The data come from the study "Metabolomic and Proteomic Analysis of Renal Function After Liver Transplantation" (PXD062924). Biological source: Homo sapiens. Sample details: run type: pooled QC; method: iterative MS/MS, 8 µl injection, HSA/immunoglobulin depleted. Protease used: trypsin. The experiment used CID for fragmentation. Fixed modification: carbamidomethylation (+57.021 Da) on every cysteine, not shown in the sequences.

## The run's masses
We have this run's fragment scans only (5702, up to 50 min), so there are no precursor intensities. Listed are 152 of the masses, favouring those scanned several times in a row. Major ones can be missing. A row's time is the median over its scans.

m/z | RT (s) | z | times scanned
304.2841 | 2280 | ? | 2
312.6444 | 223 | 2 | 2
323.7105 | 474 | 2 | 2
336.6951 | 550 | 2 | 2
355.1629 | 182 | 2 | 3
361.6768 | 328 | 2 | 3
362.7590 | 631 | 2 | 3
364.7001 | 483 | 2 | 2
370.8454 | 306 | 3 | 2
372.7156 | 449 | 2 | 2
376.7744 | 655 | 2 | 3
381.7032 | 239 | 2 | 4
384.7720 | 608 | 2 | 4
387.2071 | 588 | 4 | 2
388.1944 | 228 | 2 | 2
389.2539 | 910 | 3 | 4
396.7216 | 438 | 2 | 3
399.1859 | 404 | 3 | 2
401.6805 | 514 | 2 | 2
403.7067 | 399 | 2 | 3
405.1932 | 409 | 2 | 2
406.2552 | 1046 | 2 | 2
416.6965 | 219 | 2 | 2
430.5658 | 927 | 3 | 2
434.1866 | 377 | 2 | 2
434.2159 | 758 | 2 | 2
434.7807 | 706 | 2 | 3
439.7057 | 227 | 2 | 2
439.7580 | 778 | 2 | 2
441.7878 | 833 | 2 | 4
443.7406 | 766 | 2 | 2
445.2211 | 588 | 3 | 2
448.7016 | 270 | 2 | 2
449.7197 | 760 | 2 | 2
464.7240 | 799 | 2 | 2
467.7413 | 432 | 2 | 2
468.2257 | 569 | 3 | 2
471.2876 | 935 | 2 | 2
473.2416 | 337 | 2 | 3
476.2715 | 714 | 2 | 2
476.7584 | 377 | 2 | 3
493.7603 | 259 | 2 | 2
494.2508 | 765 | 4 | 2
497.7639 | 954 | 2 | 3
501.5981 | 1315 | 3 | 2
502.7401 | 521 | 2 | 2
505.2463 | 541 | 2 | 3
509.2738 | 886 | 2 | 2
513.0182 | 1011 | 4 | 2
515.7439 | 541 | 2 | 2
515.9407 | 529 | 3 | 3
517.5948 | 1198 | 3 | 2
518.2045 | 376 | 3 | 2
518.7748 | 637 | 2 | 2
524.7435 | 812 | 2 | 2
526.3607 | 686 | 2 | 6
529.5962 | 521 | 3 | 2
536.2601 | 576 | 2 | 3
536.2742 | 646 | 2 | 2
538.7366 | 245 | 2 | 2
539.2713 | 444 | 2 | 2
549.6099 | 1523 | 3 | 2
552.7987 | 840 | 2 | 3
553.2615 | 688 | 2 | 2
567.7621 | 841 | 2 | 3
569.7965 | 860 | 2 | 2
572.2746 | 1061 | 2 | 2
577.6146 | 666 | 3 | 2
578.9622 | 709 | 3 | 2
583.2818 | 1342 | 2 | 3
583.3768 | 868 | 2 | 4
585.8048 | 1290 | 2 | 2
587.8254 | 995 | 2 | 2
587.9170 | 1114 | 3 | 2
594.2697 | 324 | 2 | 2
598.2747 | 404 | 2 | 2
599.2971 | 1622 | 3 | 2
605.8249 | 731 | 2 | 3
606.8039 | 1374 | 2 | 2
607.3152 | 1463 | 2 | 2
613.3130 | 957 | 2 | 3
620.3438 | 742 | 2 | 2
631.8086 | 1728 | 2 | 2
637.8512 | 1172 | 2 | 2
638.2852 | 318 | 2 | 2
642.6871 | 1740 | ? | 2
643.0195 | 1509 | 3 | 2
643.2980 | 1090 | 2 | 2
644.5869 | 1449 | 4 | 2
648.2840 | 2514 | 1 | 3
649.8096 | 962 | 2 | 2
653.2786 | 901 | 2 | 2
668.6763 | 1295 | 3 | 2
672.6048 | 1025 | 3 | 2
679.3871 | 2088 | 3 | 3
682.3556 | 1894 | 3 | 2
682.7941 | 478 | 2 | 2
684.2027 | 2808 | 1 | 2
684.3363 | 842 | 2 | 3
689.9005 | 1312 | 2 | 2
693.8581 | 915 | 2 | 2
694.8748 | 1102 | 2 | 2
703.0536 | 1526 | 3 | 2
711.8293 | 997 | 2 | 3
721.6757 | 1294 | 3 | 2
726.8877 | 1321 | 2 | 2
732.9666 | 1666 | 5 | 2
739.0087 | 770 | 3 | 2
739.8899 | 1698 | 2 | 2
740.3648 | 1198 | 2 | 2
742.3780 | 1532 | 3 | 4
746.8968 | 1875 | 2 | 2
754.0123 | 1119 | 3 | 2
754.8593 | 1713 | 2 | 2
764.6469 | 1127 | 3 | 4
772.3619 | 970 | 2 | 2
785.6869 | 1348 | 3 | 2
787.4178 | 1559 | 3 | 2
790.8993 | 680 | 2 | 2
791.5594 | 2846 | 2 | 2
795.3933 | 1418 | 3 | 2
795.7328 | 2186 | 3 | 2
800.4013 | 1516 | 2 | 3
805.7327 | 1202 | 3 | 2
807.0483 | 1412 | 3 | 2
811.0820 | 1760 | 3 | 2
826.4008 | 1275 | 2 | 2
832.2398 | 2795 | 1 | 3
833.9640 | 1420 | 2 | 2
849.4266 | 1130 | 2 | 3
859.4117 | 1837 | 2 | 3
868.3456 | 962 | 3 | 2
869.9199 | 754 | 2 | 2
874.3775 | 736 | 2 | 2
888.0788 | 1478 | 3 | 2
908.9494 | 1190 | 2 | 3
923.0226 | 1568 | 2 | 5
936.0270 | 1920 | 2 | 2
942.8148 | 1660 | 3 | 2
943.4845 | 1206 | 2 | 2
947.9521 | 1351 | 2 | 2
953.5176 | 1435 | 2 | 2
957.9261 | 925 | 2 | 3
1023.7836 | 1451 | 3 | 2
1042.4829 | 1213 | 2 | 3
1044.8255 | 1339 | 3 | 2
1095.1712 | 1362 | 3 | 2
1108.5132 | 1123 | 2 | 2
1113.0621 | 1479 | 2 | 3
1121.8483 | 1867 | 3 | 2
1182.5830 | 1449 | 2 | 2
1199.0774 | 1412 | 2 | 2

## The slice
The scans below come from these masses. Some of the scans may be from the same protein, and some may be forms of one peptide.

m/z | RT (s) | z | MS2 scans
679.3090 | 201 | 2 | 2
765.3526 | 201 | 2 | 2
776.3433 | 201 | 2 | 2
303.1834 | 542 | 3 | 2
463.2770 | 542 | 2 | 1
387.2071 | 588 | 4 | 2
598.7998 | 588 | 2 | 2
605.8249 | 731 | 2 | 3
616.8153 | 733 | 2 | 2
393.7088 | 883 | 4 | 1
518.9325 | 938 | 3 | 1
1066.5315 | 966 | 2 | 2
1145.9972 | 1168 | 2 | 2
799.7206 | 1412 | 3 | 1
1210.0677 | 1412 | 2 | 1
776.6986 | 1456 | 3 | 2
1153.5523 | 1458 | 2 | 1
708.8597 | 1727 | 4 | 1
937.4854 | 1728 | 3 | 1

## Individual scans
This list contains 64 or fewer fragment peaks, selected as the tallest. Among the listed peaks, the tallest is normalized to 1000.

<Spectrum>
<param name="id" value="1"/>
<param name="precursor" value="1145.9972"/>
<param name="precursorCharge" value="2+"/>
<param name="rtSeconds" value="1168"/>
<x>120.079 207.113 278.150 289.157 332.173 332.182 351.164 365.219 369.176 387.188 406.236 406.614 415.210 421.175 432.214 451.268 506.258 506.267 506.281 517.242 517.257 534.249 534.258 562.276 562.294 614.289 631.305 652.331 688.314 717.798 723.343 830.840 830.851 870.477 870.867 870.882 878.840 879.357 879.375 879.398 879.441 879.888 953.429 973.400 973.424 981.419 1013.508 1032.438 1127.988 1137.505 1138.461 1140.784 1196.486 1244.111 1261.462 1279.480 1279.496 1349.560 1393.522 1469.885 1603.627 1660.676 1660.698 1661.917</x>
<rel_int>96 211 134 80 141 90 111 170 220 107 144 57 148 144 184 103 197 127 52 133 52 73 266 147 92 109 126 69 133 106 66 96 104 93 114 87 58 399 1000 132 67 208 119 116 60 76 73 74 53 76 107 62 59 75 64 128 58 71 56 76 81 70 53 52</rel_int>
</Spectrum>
Rank 1: DLTGFPGPLNDQDN(+0.98)EDCINR, 0.65 / DLTGFPGPLNDQ(+0.98)DNEDCINR, 0.10
Peak assignments for the leading candidate:
289.157  y2
562.276  y4
1279.480  y10
1393.522  y11
1660.676  y14
830.851  y14 2+
879.375  y15 2+
981.419  y17 2+
387.188  b4
534.258  b5
631.305  b6
1261.462  y10-H2O
870.867  y15-NH3 2+
369.176  b4-H2O
506.258  a5
1137.505  prec-NH3 2+
365.219  internal PGPL
120.079  imm(F)

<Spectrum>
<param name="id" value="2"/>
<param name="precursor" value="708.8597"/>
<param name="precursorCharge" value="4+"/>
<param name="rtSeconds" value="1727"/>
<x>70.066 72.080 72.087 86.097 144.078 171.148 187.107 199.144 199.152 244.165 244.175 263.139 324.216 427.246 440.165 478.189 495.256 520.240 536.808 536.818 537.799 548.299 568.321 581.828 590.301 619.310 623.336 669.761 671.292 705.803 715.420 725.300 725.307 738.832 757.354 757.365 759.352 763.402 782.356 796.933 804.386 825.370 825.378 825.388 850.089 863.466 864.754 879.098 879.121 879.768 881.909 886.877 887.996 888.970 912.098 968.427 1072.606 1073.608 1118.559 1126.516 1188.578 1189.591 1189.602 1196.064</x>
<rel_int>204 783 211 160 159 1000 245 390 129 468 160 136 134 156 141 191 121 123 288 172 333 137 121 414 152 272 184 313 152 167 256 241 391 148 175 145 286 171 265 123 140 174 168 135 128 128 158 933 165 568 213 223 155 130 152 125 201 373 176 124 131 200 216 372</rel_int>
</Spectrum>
Rank 1: VVSMDENFHPLNELIPLVYIQDPK, carrying a sodium ion in place of a proton (+21.982 Da) at an undetermined site, 0.35
Peak assignments:
244.165  y2
763.402  y6
1072.606  y9
536.808  y9 2+
199.144  b2
171.148  a2
520.240  internal YIQD
70.066  imm(P)
72.080  imm(V)
86.097  imm(L/I)

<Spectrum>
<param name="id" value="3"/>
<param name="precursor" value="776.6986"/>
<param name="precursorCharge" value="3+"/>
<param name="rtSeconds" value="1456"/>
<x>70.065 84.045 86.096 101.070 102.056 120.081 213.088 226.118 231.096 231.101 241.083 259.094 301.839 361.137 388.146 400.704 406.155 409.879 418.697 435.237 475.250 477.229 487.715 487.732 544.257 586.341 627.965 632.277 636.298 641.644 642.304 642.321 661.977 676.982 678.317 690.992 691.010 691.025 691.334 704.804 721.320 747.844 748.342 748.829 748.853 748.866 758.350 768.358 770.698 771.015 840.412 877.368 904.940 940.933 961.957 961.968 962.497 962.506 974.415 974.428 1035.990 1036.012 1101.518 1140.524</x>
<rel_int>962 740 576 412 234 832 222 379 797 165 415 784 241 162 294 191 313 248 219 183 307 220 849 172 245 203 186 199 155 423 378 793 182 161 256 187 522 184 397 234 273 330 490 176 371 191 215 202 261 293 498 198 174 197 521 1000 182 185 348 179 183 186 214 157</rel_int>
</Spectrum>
Rank 1: none found

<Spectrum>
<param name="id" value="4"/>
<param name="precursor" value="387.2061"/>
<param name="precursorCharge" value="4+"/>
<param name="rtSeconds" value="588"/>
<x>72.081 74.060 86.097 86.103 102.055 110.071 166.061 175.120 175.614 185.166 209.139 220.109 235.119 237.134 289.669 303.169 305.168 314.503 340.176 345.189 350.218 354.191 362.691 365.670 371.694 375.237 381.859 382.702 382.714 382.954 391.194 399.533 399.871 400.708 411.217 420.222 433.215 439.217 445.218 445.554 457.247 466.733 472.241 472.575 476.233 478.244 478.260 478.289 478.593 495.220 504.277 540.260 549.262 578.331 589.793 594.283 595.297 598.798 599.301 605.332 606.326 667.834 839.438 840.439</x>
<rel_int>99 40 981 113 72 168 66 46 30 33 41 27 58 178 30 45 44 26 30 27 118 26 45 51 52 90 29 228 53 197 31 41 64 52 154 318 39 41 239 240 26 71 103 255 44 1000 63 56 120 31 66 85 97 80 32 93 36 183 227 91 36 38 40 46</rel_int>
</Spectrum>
Rank 1: LVHVEEPHTETVR, 0.99
Peak assignments:
175.120  y1
375.237  y3
504.277  y4
605.332  y5
303.169  y5 2+
371.694  y6 2+
839.438  y7
420.222  y7 2+
549.262  y9 2+
598.798  y10 2+
399.533  y10 3+
445.218  y11 3+
478.244  y12 3+
350.218  b3
175.614  b3 2+
578.331  b5
289.669  b5 2+
354.191  b6 2+
314.503  b8 3+
391.194  b10 3+
362.691  y6-H2O 2+
411.217  y7-H2O 2+
476.233  y8-NH3 2+
540.260  y9-H2O 2+
589.793  y10-H2O 2+
345.189  b6-H2O 2+
185.166  a2
382.702  prec-H2O 4+
382.954  prec-NH3 4+
209.139  internal VH-CO
235.119  internal PH
237.134  internal VH
495.220  internal HVEE
72.081  imm(V)
74.060  imm(T)
86.097  imm(L/I)
102.055  imm(E)
110.071  imm(H)
445.554  y11 3+ isotope
599.301  y10 2+ isotope

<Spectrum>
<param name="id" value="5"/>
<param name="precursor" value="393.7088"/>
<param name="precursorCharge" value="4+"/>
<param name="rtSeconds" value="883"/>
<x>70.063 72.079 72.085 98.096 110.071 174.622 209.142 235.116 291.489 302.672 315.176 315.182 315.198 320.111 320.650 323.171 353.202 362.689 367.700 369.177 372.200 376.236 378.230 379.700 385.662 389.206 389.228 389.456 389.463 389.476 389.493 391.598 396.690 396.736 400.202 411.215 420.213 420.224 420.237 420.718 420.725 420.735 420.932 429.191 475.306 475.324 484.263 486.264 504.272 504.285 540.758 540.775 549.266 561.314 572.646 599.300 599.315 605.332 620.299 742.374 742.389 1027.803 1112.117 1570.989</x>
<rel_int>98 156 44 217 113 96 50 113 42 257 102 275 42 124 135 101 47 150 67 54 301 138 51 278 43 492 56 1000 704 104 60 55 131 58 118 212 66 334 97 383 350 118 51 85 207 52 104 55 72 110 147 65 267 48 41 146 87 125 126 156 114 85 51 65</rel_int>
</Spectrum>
Compared with scan 4, the neutral mass is about 26.01 Da heavier. Recurring here: scan 4's y4, y5, y7 2+ and y9 2+. Moved by the same mass, divided by the ion's charge: that scan's b3 to 376.236, b5 2+ to 302.672, b8 3+ to 323.171.
Rank 1: (+26.02)-LVHVEEPHTETVR, 0.80
Peak assignments:
504.272  y4
605.332  y5
742.389  y6
420.224  y7 2+
549.266  y9 2+
376.236  b3
475.306  b4
302.672  b5 2+
323.171  b8 3+
599.300  b10 2+
486.264  y4-H2O
362.689  y6-H2O 2+
411.215  y7-H2O 2+
540.758  y9-NH3 2+
389.206  prec-H2O 4+
389.456  prec-NH3 4+
70.063  imm(P)
72.079  imm(V)
110.071  imm(H)
420.725  y7 2+ isotope

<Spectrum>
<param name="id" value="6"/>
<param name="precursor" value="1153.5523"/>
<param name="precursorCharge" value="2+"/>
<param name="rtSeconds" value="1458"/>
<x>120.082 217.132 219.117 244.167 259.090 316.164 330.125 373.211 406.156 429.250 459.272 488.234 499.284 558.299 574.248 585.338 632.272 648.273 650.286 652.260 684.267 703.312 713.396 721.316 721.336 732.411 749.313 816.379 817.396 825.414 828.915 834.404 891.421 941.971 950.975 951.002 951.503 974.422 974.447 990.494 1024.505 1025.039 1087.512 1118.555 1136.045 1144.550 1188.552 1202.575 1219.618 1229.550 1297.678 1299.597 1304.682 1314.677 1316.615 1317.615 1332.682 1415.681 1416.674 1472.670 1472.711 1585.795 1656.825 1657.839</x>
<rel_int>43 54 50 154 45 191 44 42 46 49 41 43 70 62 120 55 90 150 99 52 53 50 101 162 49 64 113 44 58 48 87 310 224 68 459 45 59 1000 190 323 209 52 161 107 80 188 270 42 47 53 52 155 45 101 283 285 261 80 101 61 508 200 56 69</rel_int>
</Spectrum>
Rank 1: EEFPFALGVQTLPQTCDEPK, 0.99
Peak assignments:
244.167  y2
373.211  y3
488.234  y4
648.273  y5
749.313  y6
974.422  y8
1087.512  y9
1188.552  y10
1316.615  y11
1415.681  y12
1472.711  y13
1585.795  y14
1656.825  y15
828.915  y15 2+
950.975  y17 2+
1024.505  y18 2+
259.090  b2
406.156  b3
650.286  b5
721.316  b6
834.404  b7
891.421  b8
990.494  b9
1118.555  b10
1219.618  b11
1332.682  b12
1299.597  y11-NH3
941.971  y17-H2O 2+
632.272  b5-H2O
703.312  b6-H2O
816.379  b7-H2O
1202.575  b11-NH3
1314.677  b12-H2O
1304.682  a12
1144.550  prec-H2O 2+
316.164  internal PFA
429.250  internal PFAL
585.338  internal PFALGV
120.082  imm(F)
1317.615  y11 isotope
1416.674  y12 isotope
1657.839  y15 isotope

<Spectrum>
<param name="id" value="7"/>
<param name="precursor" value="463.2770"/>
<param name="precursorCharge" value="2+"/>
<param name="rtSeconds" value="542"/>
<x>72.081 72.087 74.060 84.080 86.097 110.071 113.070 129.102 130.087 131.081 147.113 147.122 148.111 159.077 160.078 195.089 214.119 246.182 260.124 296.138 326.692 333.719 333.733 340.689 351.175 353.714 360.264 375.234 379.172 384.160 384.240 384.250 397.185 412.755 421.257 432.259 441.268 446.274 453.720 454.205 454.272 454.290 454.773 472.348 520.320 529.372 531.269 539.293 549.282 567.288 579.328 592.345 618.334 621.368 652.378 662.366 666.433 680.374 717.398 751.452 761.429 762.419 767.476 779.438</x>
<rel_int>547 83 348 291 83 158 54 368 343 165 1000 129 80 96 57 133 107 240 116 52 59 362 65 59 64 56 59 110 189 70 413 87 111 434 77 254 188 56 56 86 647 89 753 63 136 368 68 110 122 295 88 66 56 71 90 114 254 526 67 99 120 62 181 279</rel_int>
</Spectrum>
Rank 1: TGTHGLLVK, 0.99
Peak assignments:
147.113  y1
246.182  y2
472.348  y4
529.372  y5
666.433  y6
333.719  y6 2+
767.476  y7
384.240  y7 2+
412.755  y8 2+
159.077  b2
260.124  b3
397.185  b4
454.205  b5
567.288  b6
680.374  b7
340.689  b7 2+
779.438  b8
129.102  y1-H2O
130.087  y1-NH3
375.234  y7-H2O 2+
379.172  b4-H2O
549.282  b6-H2O
662.366  b7-H2O
761.429  b8-H2O
74.060  a1
131.081  a2
539.293  a6
652.378  a7
751.452  a8
454.272  prec-H2O 2+
195.089  internal HG
296.138  internal GTH
421.257  internal HGLL
72.081  imm(V)
84.080  imm(K-NH3)
86.097  imm(L/I)
110.071  imm(H)

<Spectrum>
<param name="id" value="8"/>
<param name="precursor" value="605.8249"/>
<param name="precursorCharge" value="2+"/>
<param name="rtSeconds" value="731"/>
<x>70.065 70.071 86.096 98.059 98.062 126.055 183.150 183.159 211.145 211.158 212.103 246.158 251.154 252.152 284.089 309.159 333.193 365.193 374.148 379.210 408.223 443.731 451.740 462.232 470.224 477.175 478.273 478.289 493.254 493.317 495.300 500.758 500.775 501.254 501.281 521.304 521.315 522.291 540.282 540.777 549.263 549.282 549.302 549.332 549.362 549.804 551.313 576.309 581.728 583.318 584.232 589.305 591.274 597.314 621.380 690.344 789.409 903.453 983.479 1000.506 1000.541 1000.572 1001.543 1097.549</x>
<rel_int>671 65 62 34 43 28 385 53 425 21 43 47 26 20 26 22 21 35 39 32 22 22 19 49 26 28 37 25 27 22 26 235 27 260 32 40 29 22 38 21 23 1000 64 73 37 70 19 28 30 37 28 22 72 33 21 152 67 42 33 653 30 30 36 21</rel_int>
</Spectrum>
Rank 1: LPPNVVEESAR, 0.99
Peak assignments:
246.158  y2
333.193  y3
462.232  y4
591.274  y5
690.344  y6
789.409  y7
903.453  y8
1000.506  y9
500.758  y9 2+
1097.549  y10
549.282  y10 2+
211.145  b2
521.304  b5
983.479  y9-NH3
540.282  y10-H2O 2+
540.777  y10-NH3 2+
183.150  a2
493.317  a5
597.314  prec-NH3 2+
212.103  internal PN
309.159  internal PPN
408.223  internal PPNV
70.065  imm(P)
86.096  imm(L/I)

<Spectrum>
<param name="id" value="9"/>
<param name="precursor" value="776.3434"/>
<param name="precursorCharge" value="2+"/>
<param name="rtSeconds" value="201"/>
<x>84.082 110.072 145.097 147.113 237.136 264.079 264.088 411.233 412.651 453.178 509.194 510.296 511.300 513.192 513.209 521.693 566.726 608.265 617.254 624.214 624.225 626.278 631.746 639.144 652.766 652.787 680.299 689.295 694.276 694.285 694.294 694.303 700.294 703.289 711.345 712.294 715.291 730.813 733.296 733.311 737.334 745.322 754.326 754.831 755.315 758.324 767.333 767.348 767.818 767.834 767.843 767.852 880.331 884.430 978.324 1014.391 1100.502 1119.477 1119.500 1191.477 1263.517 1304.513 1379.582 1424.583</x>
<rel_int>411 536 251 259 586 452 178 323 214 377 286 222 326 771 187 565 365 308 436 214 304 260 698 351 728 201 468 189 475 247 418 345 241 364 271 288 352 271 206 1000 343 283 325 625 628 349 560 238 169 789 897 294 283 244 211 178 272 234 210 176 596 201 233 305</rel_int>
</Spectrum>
Rank 1: TAQEGDHGSHVYTK with a sodium ion in place of a proton (+21.982 Da) (unlocalised), 0.90
Peak assignments:
147.113  y1
510.296  y4
1100.502  y10
626.278  y11 2+
1379.582  y12
509.194  b5
624.225  b6
453.178  b9 2+
521.693  b10 2+
1304.513  b12
652.766  b12 2+
703.289  b13 2+
513.192  b10-NH3 2+
694.285  b13-H2O 2+
145.097  a2
767.333  prec-H2O 2+
767.834  prec-NH3 2+
84.082  imm(K-NH3)
110.072  imm(H)

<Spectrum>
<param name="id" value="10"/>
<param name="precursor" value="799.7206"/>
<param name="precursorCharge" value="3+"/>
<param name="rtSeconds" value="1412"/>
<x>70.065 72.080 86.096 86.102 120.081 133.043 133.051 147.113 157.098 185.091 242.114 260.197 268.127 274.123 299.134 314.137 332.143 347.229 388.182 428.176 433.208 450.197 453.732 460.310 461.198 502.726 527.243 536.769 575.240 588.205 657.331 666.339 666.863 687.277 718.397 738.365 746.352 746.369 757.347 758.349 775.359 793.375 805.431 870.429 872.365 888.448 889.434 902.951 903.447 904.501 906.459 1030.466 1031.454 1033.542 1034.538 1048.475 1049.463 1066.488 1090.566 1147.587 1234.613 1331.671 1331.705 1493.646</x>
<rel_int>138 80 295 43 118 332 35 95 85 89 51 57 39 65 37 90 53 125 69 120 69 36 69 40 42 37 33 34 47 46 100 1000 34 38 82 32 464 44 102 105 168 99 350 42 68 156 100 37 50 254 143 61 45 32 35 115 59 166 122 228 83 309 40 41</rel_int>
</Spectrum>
Rank 1: ETTFNSLLCPSGGEVSEELSLK, 0.99
Peak assignments:
147.113  y1
260.197  y2
347.229  y3
460.310  y4
718.397  y6
805.431  y7
904.501  y8
1033.542  y9
1090.566  y10
1147.587  y11
1234.613  y12
1331.671  y13
666.339  y13 2+
746.352  y14 2+
902.951  y17 2+
332.143  b3
793.375  b7
906.459  b8
1066.488  b9
1493.646  b14
657.331  y13-H2O 2+
314.137  b3-H2O
461.198  b4-H2O
575.240  b5-H2O
775.359  b7-H2O
888.448  b8-H2O
889.434  b8-NH3
1048.475  b9-H2O
1049.463  b9-NH3
157.098  internal PS-CO
185.091  internal PS
242.114  internal PSG
274.123  internal LC
299.134  internal PSGG
428.176  internal PSGGE
450.197  internal TFNS
527.243  internal PSGGEV
70.065  imm(P)
72.080  imm(V)
86.096  imm(L/I)
120.081  imm(F)
133.043  imm(C(cam))
903.447  y17 2+ isotope
1034.538  y9 isotope

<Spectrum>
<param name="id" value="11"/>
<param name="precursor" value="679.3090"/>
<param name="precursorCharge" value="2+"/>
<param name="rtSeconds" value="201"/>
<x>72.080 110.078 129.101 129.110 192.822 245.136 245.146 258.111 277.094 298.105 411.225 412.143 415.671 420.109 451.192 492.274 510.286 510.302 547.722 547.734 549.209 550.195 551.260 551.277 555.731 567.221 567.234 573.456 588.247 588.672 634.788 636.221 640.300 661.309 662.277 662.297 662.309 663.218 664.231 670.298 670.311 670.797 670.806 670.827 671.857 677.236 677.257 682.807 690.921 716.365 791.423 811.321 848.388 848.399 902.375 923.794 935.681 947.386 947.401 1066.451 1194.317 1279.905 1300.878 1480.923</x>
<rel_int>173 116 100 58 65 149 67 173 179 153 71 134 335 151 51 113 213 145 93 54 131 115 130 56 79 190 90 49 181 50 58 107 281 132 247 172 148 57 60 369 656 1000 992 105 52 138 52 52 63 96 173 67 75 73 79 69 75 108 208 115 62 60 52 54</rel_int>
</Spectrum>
Rank 1: QEGDHGSHVYTK, 0.55
Peak assignments:
411.225  y3
510.286  y4
258.111  b2
567.221  b5
947.401  b9
555.731  b10 2+
129.101  y1-H2O
492.274  y4-H2O
716.365  y6-H2O
298.105  b3-NH3
412.143  b4-H2O
549.209  b5-H2O
550.195  b5-NH3
670.311  prec-H2O 2+
670.797  prec-NH3 2+
72.080  imm(V)

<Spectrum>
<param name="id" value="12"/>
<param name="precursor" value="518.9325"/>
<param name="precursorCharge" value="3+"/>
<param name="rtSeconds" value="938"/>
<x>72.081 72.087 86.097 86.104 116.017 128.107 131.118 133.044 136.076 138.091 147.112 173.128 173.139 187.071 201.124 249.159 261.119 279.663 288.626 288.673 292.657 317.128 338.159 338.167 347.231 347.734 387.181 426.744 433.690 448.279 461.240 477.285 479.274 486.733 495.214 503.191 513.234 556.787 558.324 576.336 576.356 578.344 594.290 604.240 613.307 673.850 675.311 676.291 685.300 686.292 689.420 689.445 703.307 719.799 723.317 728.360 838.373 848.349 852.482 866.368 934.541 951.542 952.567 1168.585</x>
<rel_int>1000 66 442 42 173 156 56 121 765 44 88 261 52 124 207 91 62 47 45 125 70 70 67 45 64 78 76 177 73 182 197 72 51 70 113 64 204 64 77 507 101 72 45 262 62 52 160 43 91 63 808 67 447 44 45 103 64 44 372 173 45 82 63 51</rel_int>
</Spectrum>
Rank 1: VTGEGCVYLQTSLK, 0.99
Peak assignments:
147.112  y1
347.231  y3
448.279  y4
576.336  y5
288.673  y5 2+
689.420  y6
852.482  y7
426.744  y7 2+
951.542  y8
1168.585  y10
728.360  y13 2+
201.124  b2
387.181  b4
604.240  b6
703.307  b7
866.368  b8
558.324  y5-H2O
279.663  y5-H2O 2+
934.541  y8-NH3
685.300  b7-H2O
848.349  b8-H2O
173.128  a2
675.311  a7
838.373  a8
187.071  internal GE
317.128  internal GCV
72.081  imm(V)
86.097  imm(L/I)
133.044  imm(C(cam))
136.076  imm(Y)

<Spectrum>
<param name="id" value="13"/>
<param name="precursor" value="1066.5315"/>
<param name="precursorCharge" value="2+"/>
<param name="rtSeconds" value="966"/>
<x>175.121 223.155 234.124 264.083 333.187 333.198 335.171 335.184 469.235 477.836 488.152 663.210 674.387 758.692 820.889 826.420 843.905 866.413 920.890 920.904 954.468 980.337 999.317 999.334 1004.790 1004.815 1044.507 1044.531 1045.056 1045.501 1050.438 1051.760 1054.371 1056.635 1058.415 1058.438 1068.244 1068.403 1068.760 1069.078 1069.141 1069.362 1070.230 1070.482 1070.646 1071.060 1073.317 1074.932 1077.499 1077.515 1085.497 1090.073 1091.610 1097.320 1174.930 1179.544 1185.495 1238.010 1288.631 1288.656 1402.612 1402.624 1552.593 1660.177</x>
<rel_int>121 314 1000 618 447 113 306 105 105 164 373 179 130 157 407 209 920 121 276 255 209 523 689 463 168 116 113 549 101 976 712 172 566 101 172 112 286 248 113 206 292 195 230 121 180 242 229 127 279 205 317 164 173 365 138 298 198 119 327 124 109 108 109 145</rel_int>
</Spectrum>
Rank 1: unidentified

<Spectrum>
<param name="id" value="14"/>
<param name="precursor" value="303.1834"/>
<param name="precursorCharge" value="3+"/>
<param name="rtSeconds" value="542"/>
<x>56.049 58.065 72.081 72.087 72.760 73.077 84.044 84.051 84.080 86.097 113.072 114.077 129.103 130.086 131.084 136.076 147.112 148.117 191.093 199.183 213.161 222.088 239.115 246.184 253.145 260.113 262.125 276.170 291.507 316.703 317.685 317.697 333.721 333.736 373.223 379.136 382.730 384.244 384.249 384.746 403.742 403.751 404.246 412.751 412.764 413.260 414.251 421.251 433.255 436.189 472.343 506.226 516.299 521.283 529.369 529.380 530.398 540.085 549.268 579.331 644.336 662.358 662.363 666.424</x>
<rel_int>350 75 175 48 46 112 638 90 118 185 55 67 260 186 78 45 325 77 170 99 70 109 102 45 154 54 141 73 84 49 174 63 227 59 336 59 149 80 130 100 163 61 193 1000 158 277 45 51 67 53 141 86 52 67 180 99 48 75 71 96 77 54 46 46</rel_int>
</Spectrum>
Against scan 7, this peptide measures about 18.01 Da lighter. Shared peaks include that scan's y1, y2, y4, y5, y6, y6 2+, y7 2+ and y8 2+. Shifted by that mass: scan 7's b5 to 436.189, b6 to 549.268, b7 to 662.363.
Rank 1: T(-18.01)GTHGLLVK, 0.75 / TGT(-18.01)HGLLVK, 0.10
Peak assignments for the leading candidate:
147.112  y1
246.184  y2
472.343  y4
529.369  y5
666.424  y6
333.721  y6 2+
384.244  y7 2+
412.751  y8 2+
436.189  b5
549.268  b6
662.363  b7
129.103  y1-H2O
130.086  y1-NH3
403.751  y8-H2O 2+
404.246  y8-NH3 2+
56.049  a1
113.072  a2
521.283  a6
421.251  internal HGLL
72.081  imm(V)
84.080  imm(K-NH3)
86.097  imm(L/I)

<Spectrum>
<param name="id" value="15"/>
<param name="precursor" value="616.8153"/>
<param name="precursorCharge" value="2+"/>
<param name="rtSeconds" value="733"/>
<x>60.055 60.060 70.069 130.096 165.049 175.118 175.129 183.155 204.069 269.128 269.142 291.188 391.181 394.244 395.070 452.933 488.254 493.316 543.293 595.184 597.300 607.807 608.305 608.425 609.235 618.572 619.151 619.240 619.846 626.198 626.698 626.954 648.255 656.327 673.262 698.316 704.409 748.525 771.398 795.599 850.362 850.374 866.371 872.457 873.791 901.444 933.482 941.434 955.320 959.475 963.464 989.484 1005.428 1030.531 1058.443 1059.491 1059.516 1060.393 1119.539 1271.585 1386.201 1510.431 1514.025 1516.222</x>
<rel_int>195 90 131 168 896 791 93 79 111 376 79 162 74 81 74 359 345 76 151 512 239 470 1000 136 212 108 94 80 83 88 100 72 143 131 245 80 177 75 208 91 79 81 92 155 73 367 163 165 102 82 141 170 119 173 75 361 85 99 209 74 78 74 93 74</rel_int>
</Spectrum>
Rank 1: unknown

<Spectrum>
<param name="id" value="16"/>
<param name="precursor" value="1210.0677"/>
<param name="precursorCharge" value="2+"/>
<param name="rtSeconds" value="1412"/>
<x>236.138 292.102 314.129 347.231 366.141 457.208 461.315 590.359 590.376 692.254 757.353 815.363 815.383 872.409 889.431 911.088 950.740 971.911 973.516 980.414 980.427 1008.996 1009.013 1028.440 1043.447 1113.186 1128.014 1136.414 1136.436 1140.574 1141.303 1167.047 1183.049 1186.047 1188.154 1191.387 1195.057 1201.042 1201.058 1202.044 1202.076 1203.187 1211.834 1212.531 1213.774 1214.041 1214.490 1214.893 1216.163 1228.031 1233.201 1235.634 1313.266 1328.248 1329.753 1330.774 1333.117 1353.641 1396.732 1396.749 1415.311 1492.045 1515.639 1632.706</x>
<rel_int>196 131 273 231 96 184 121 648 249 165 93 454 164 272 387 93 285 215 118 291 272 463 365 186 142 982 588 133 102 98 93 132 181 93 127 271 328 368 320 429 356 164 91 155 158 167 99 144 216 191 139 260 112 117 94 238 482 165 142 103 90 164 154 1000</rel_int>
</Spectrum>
Rank 1: ETTFNSLLCPSGGEVSEELSLK with a sodium ion in place of a proton (+21.982 Da) (unlocalised), 0.40
Peak assignments:
347.231  y3
1353.641  y13
757.353  y14 2+
1515.639  b14
314.129  b3-H2O
889.431  b8-NH3
1201.058  prec-H2O 2+

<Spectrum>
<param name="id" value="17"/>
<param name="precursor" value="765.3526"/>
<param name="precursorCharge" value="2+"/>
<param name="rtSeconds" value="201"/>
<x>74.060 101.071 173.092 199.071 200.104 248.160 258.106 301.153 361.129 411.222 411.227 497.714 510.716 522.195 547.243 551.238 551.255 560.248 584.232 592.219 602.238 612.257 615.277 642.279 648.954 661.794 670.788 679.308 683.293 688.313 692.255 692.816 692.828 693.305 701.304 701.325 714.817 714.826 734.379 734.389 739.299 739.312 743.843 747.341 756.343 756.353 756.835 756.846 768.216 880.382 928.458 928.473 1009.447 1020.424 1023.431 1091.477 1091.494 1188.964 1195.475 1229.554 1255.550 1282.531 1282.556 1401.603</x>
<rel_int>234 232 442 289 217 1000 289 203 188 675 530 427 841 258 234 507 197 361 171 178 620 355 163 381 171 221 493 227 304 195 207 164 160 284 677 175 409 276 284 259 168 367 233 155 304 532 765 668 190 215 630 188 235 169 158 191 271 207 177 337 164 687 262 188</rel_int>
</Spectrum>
Against scan 9, the neutral mass is about 21.98 Da lighter. Moved by the same mass, divided by the ion's charge: that scan's b6 to 602.238, b12 to 1282.556, y11 2+ to 615.277.
Rank 1: TAQEGDHGSHVYTK, 0.99
Peak assignments:
248.160  y2
411.222  y3
734.379  y6
928.458  y8
1229.554  y11
615.277  y11 2+
679.308  y12 2+
714.826  y13 2+
173.092  b2
301.153  b3
602.238  b6
739.299  b7
1020.424  b10
510.716  b10 2+
560.248  b11 2+
1282.556  b12
670.788  y12-NH3 2+
584.232  b6-H2O
551.238  b11-H2O 2+
683.293  b13-H2O 2+
74.060  a1
756.343  prec-H2O 2+
756.835  prec-NH3 2+
200.104  internal AQ
258.106  internal QE
101.071  imm(Q)

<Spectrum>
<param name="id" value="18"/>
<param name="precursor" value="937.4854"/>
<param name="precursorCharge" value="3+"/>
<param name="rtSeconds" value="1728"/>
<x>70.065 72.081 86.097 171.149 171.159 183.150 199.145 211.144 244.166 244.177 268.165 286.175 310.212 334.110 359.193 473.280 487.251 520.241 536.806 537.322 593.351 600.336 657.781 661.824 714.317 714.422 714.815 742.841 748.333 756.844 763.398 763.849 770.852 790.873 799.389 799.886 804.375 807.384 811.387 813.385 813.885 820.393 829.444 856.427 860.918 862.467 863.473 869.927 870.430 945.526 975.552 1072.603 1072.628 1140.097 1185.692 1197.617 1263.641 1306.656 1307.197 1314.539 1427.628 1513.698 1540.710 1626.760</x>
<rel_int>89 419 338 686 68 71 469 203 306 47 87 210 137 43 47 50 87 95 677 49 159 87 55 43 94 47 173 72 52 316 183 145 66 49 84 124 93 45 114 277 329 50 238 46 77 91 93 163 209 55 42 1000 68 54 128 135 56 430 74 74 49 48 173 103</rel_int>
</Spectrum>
Rank 1: VVSMDENFHPLNELIPLVYIQDPK, 0.99
Peak assignments:
244.166  y2
359.193  y3
487.251  y4
600.336  y5
763.398  y6
862.467  y7
975.552  y8
1072.603  y9
536.806  y9 2+
1185.692  y10
593.351  y10 2+
1197.617  y20 2+
1306.656  y22 2+
199.145  b2
286.175  b3
756.844  b13 2+
813.385  b14 2+
869.927  b15 2+
268.165  b3-H2O
748.333  b13-NH3 2+
804.375  b14-H2O 2+
860.918  b15-H2O 2+
171.149  a2
183.150  internal PL-CO
211.144  internal PL
310.212  internal PLV
334.110  internal SMD
473.280  internal PLVY
520.241  internal YIQD
714.422  internal PLVYIQ
70.065  imm(P)
72.081  imm(V)
86.097  imm(L/I)
813.885  b14 2+ isotope
863.473  y7 isotope
870.430  b15 2+ isotope

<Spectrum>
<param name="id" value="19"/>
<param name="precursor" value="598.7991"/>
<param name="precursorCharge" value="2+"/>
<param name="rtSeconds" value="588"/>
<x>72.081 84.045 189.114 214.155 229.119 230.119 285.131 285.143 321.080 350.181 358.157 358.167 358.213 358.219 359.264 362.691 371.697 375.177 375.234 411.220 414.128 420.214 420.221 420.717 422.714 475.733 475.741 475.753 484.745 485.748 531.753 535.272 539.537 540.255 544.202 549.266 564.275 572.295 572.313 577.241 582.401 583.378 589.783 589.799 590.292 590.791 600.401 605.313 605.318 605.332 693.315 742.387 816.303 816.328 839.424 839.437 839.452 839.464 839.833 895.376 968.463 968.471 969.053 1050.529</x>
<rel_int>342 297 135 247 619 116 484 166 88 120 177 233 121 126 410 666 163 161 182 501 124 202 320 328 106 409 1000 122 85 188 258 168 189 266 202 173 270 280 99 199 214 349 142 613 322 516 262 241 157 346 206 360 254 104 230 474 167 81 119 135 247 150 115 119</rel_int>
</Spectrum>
Relative to scan 4, this peptide measures about 349.21 Da lighter. Shared peaks include scan 4's y3, y5, y6 2+, y7, y7 2+ and y9 2+. Shifted by that mass: scan 4's b5 to 229.119 (b2 here).
Rank 1: VEEPHTETVR, 0.99
Peak assignments:
375.234  y3
605.332  y5
742.387  y6
371.697  y6 2+
839.437  y7
420.221  y7 2+
968.471  y8
484.745  y8 2+
549.266  y9 2+
229.119  b2
358.157  b3
693.315  b6
358.213  y3-NH3
362.691  y6-H2O 2+
411.220  y7-H2O 2+
475.741  y8-H2O 2+
540.255  y9-H2O 2+
589.799  prec-H2O 2+
590.292  prec-NH3 2+
72.081  imm(V)
84.045  imm(E-H2O)

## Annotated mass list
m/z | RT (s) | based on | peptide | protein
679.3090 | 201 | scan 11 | QEGDHGSHVYTK (uncertain) | A2M, if the peptide is right
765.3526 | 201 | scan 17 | TAQEGDHGSHVYTK | A2M
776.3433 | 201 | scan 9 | TAQEGDHGSHVYTK with a sodium ion in place of a proton (+21.982 Da) (unlocalised) | A2M
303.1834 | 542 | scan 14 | T(-18.01)GTHGLLVK (site uncertain) | A2M
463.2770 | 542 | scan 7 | TGTHGLLVK | A2M
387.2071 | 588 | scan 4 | LVHVEEPHTETVR | A2M
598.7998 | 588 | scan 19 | VEEPHTETVR | A2M
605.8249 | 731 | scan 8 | LPPNVVEESAR | A2M
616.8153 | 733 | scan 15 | not assigned | -
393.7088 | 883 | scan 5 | (+26.02)-LVHVEEPHTETVR (uncertain) | A2M, if the peptide is right
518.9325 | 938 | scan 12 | VTGEGCVYLQTSLK | A2M
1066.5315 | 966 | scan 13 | not assigned | -
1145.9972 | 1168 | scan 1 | DLTGFPGPLNDQDN(+0.98)EDCINR (uncertain) | A2M, if the peptide is right
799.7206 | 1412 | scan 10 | ETTFNSLLCPSGGEVSEELSLK | A2M
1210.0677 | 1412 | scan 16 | ETTFNSLLCPSGGEVSEELSLK and a sodium ion in place of a proton (+21.982 Da), position not fixed by the fragments (only a guess) | A2M, if the peptide is right
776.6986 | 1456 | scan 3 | not assigned | -
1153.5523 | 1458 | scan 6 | EEFPFALGVQTLPQTCDEPK | A2M
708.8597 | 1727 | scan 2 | VVSMDENFHPLNELIPLVYIQDPK, carrying a sodium ion in place of a proton (+21.982 Da) at an undetermined site (only a guess) | A2M, if the peptide is right
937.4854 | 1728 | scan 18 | VVSMDENFHPLNELIPLVYIQDPK | A2M

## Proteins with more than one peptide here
- Scans 4, 6, 7, 8, 9, 10, 12, 14, 17, 18 and 19: 9 peptides of Alpha-2-macroglobulin (A2M, P01023). These scans cover residues 148-171, 508-516, 720-732, 913-945, 1134-1147, 1316-1329 and 1337-1356 of its 1474 residues. Scans 1, 2, 5, 11 and 16 may belong here too.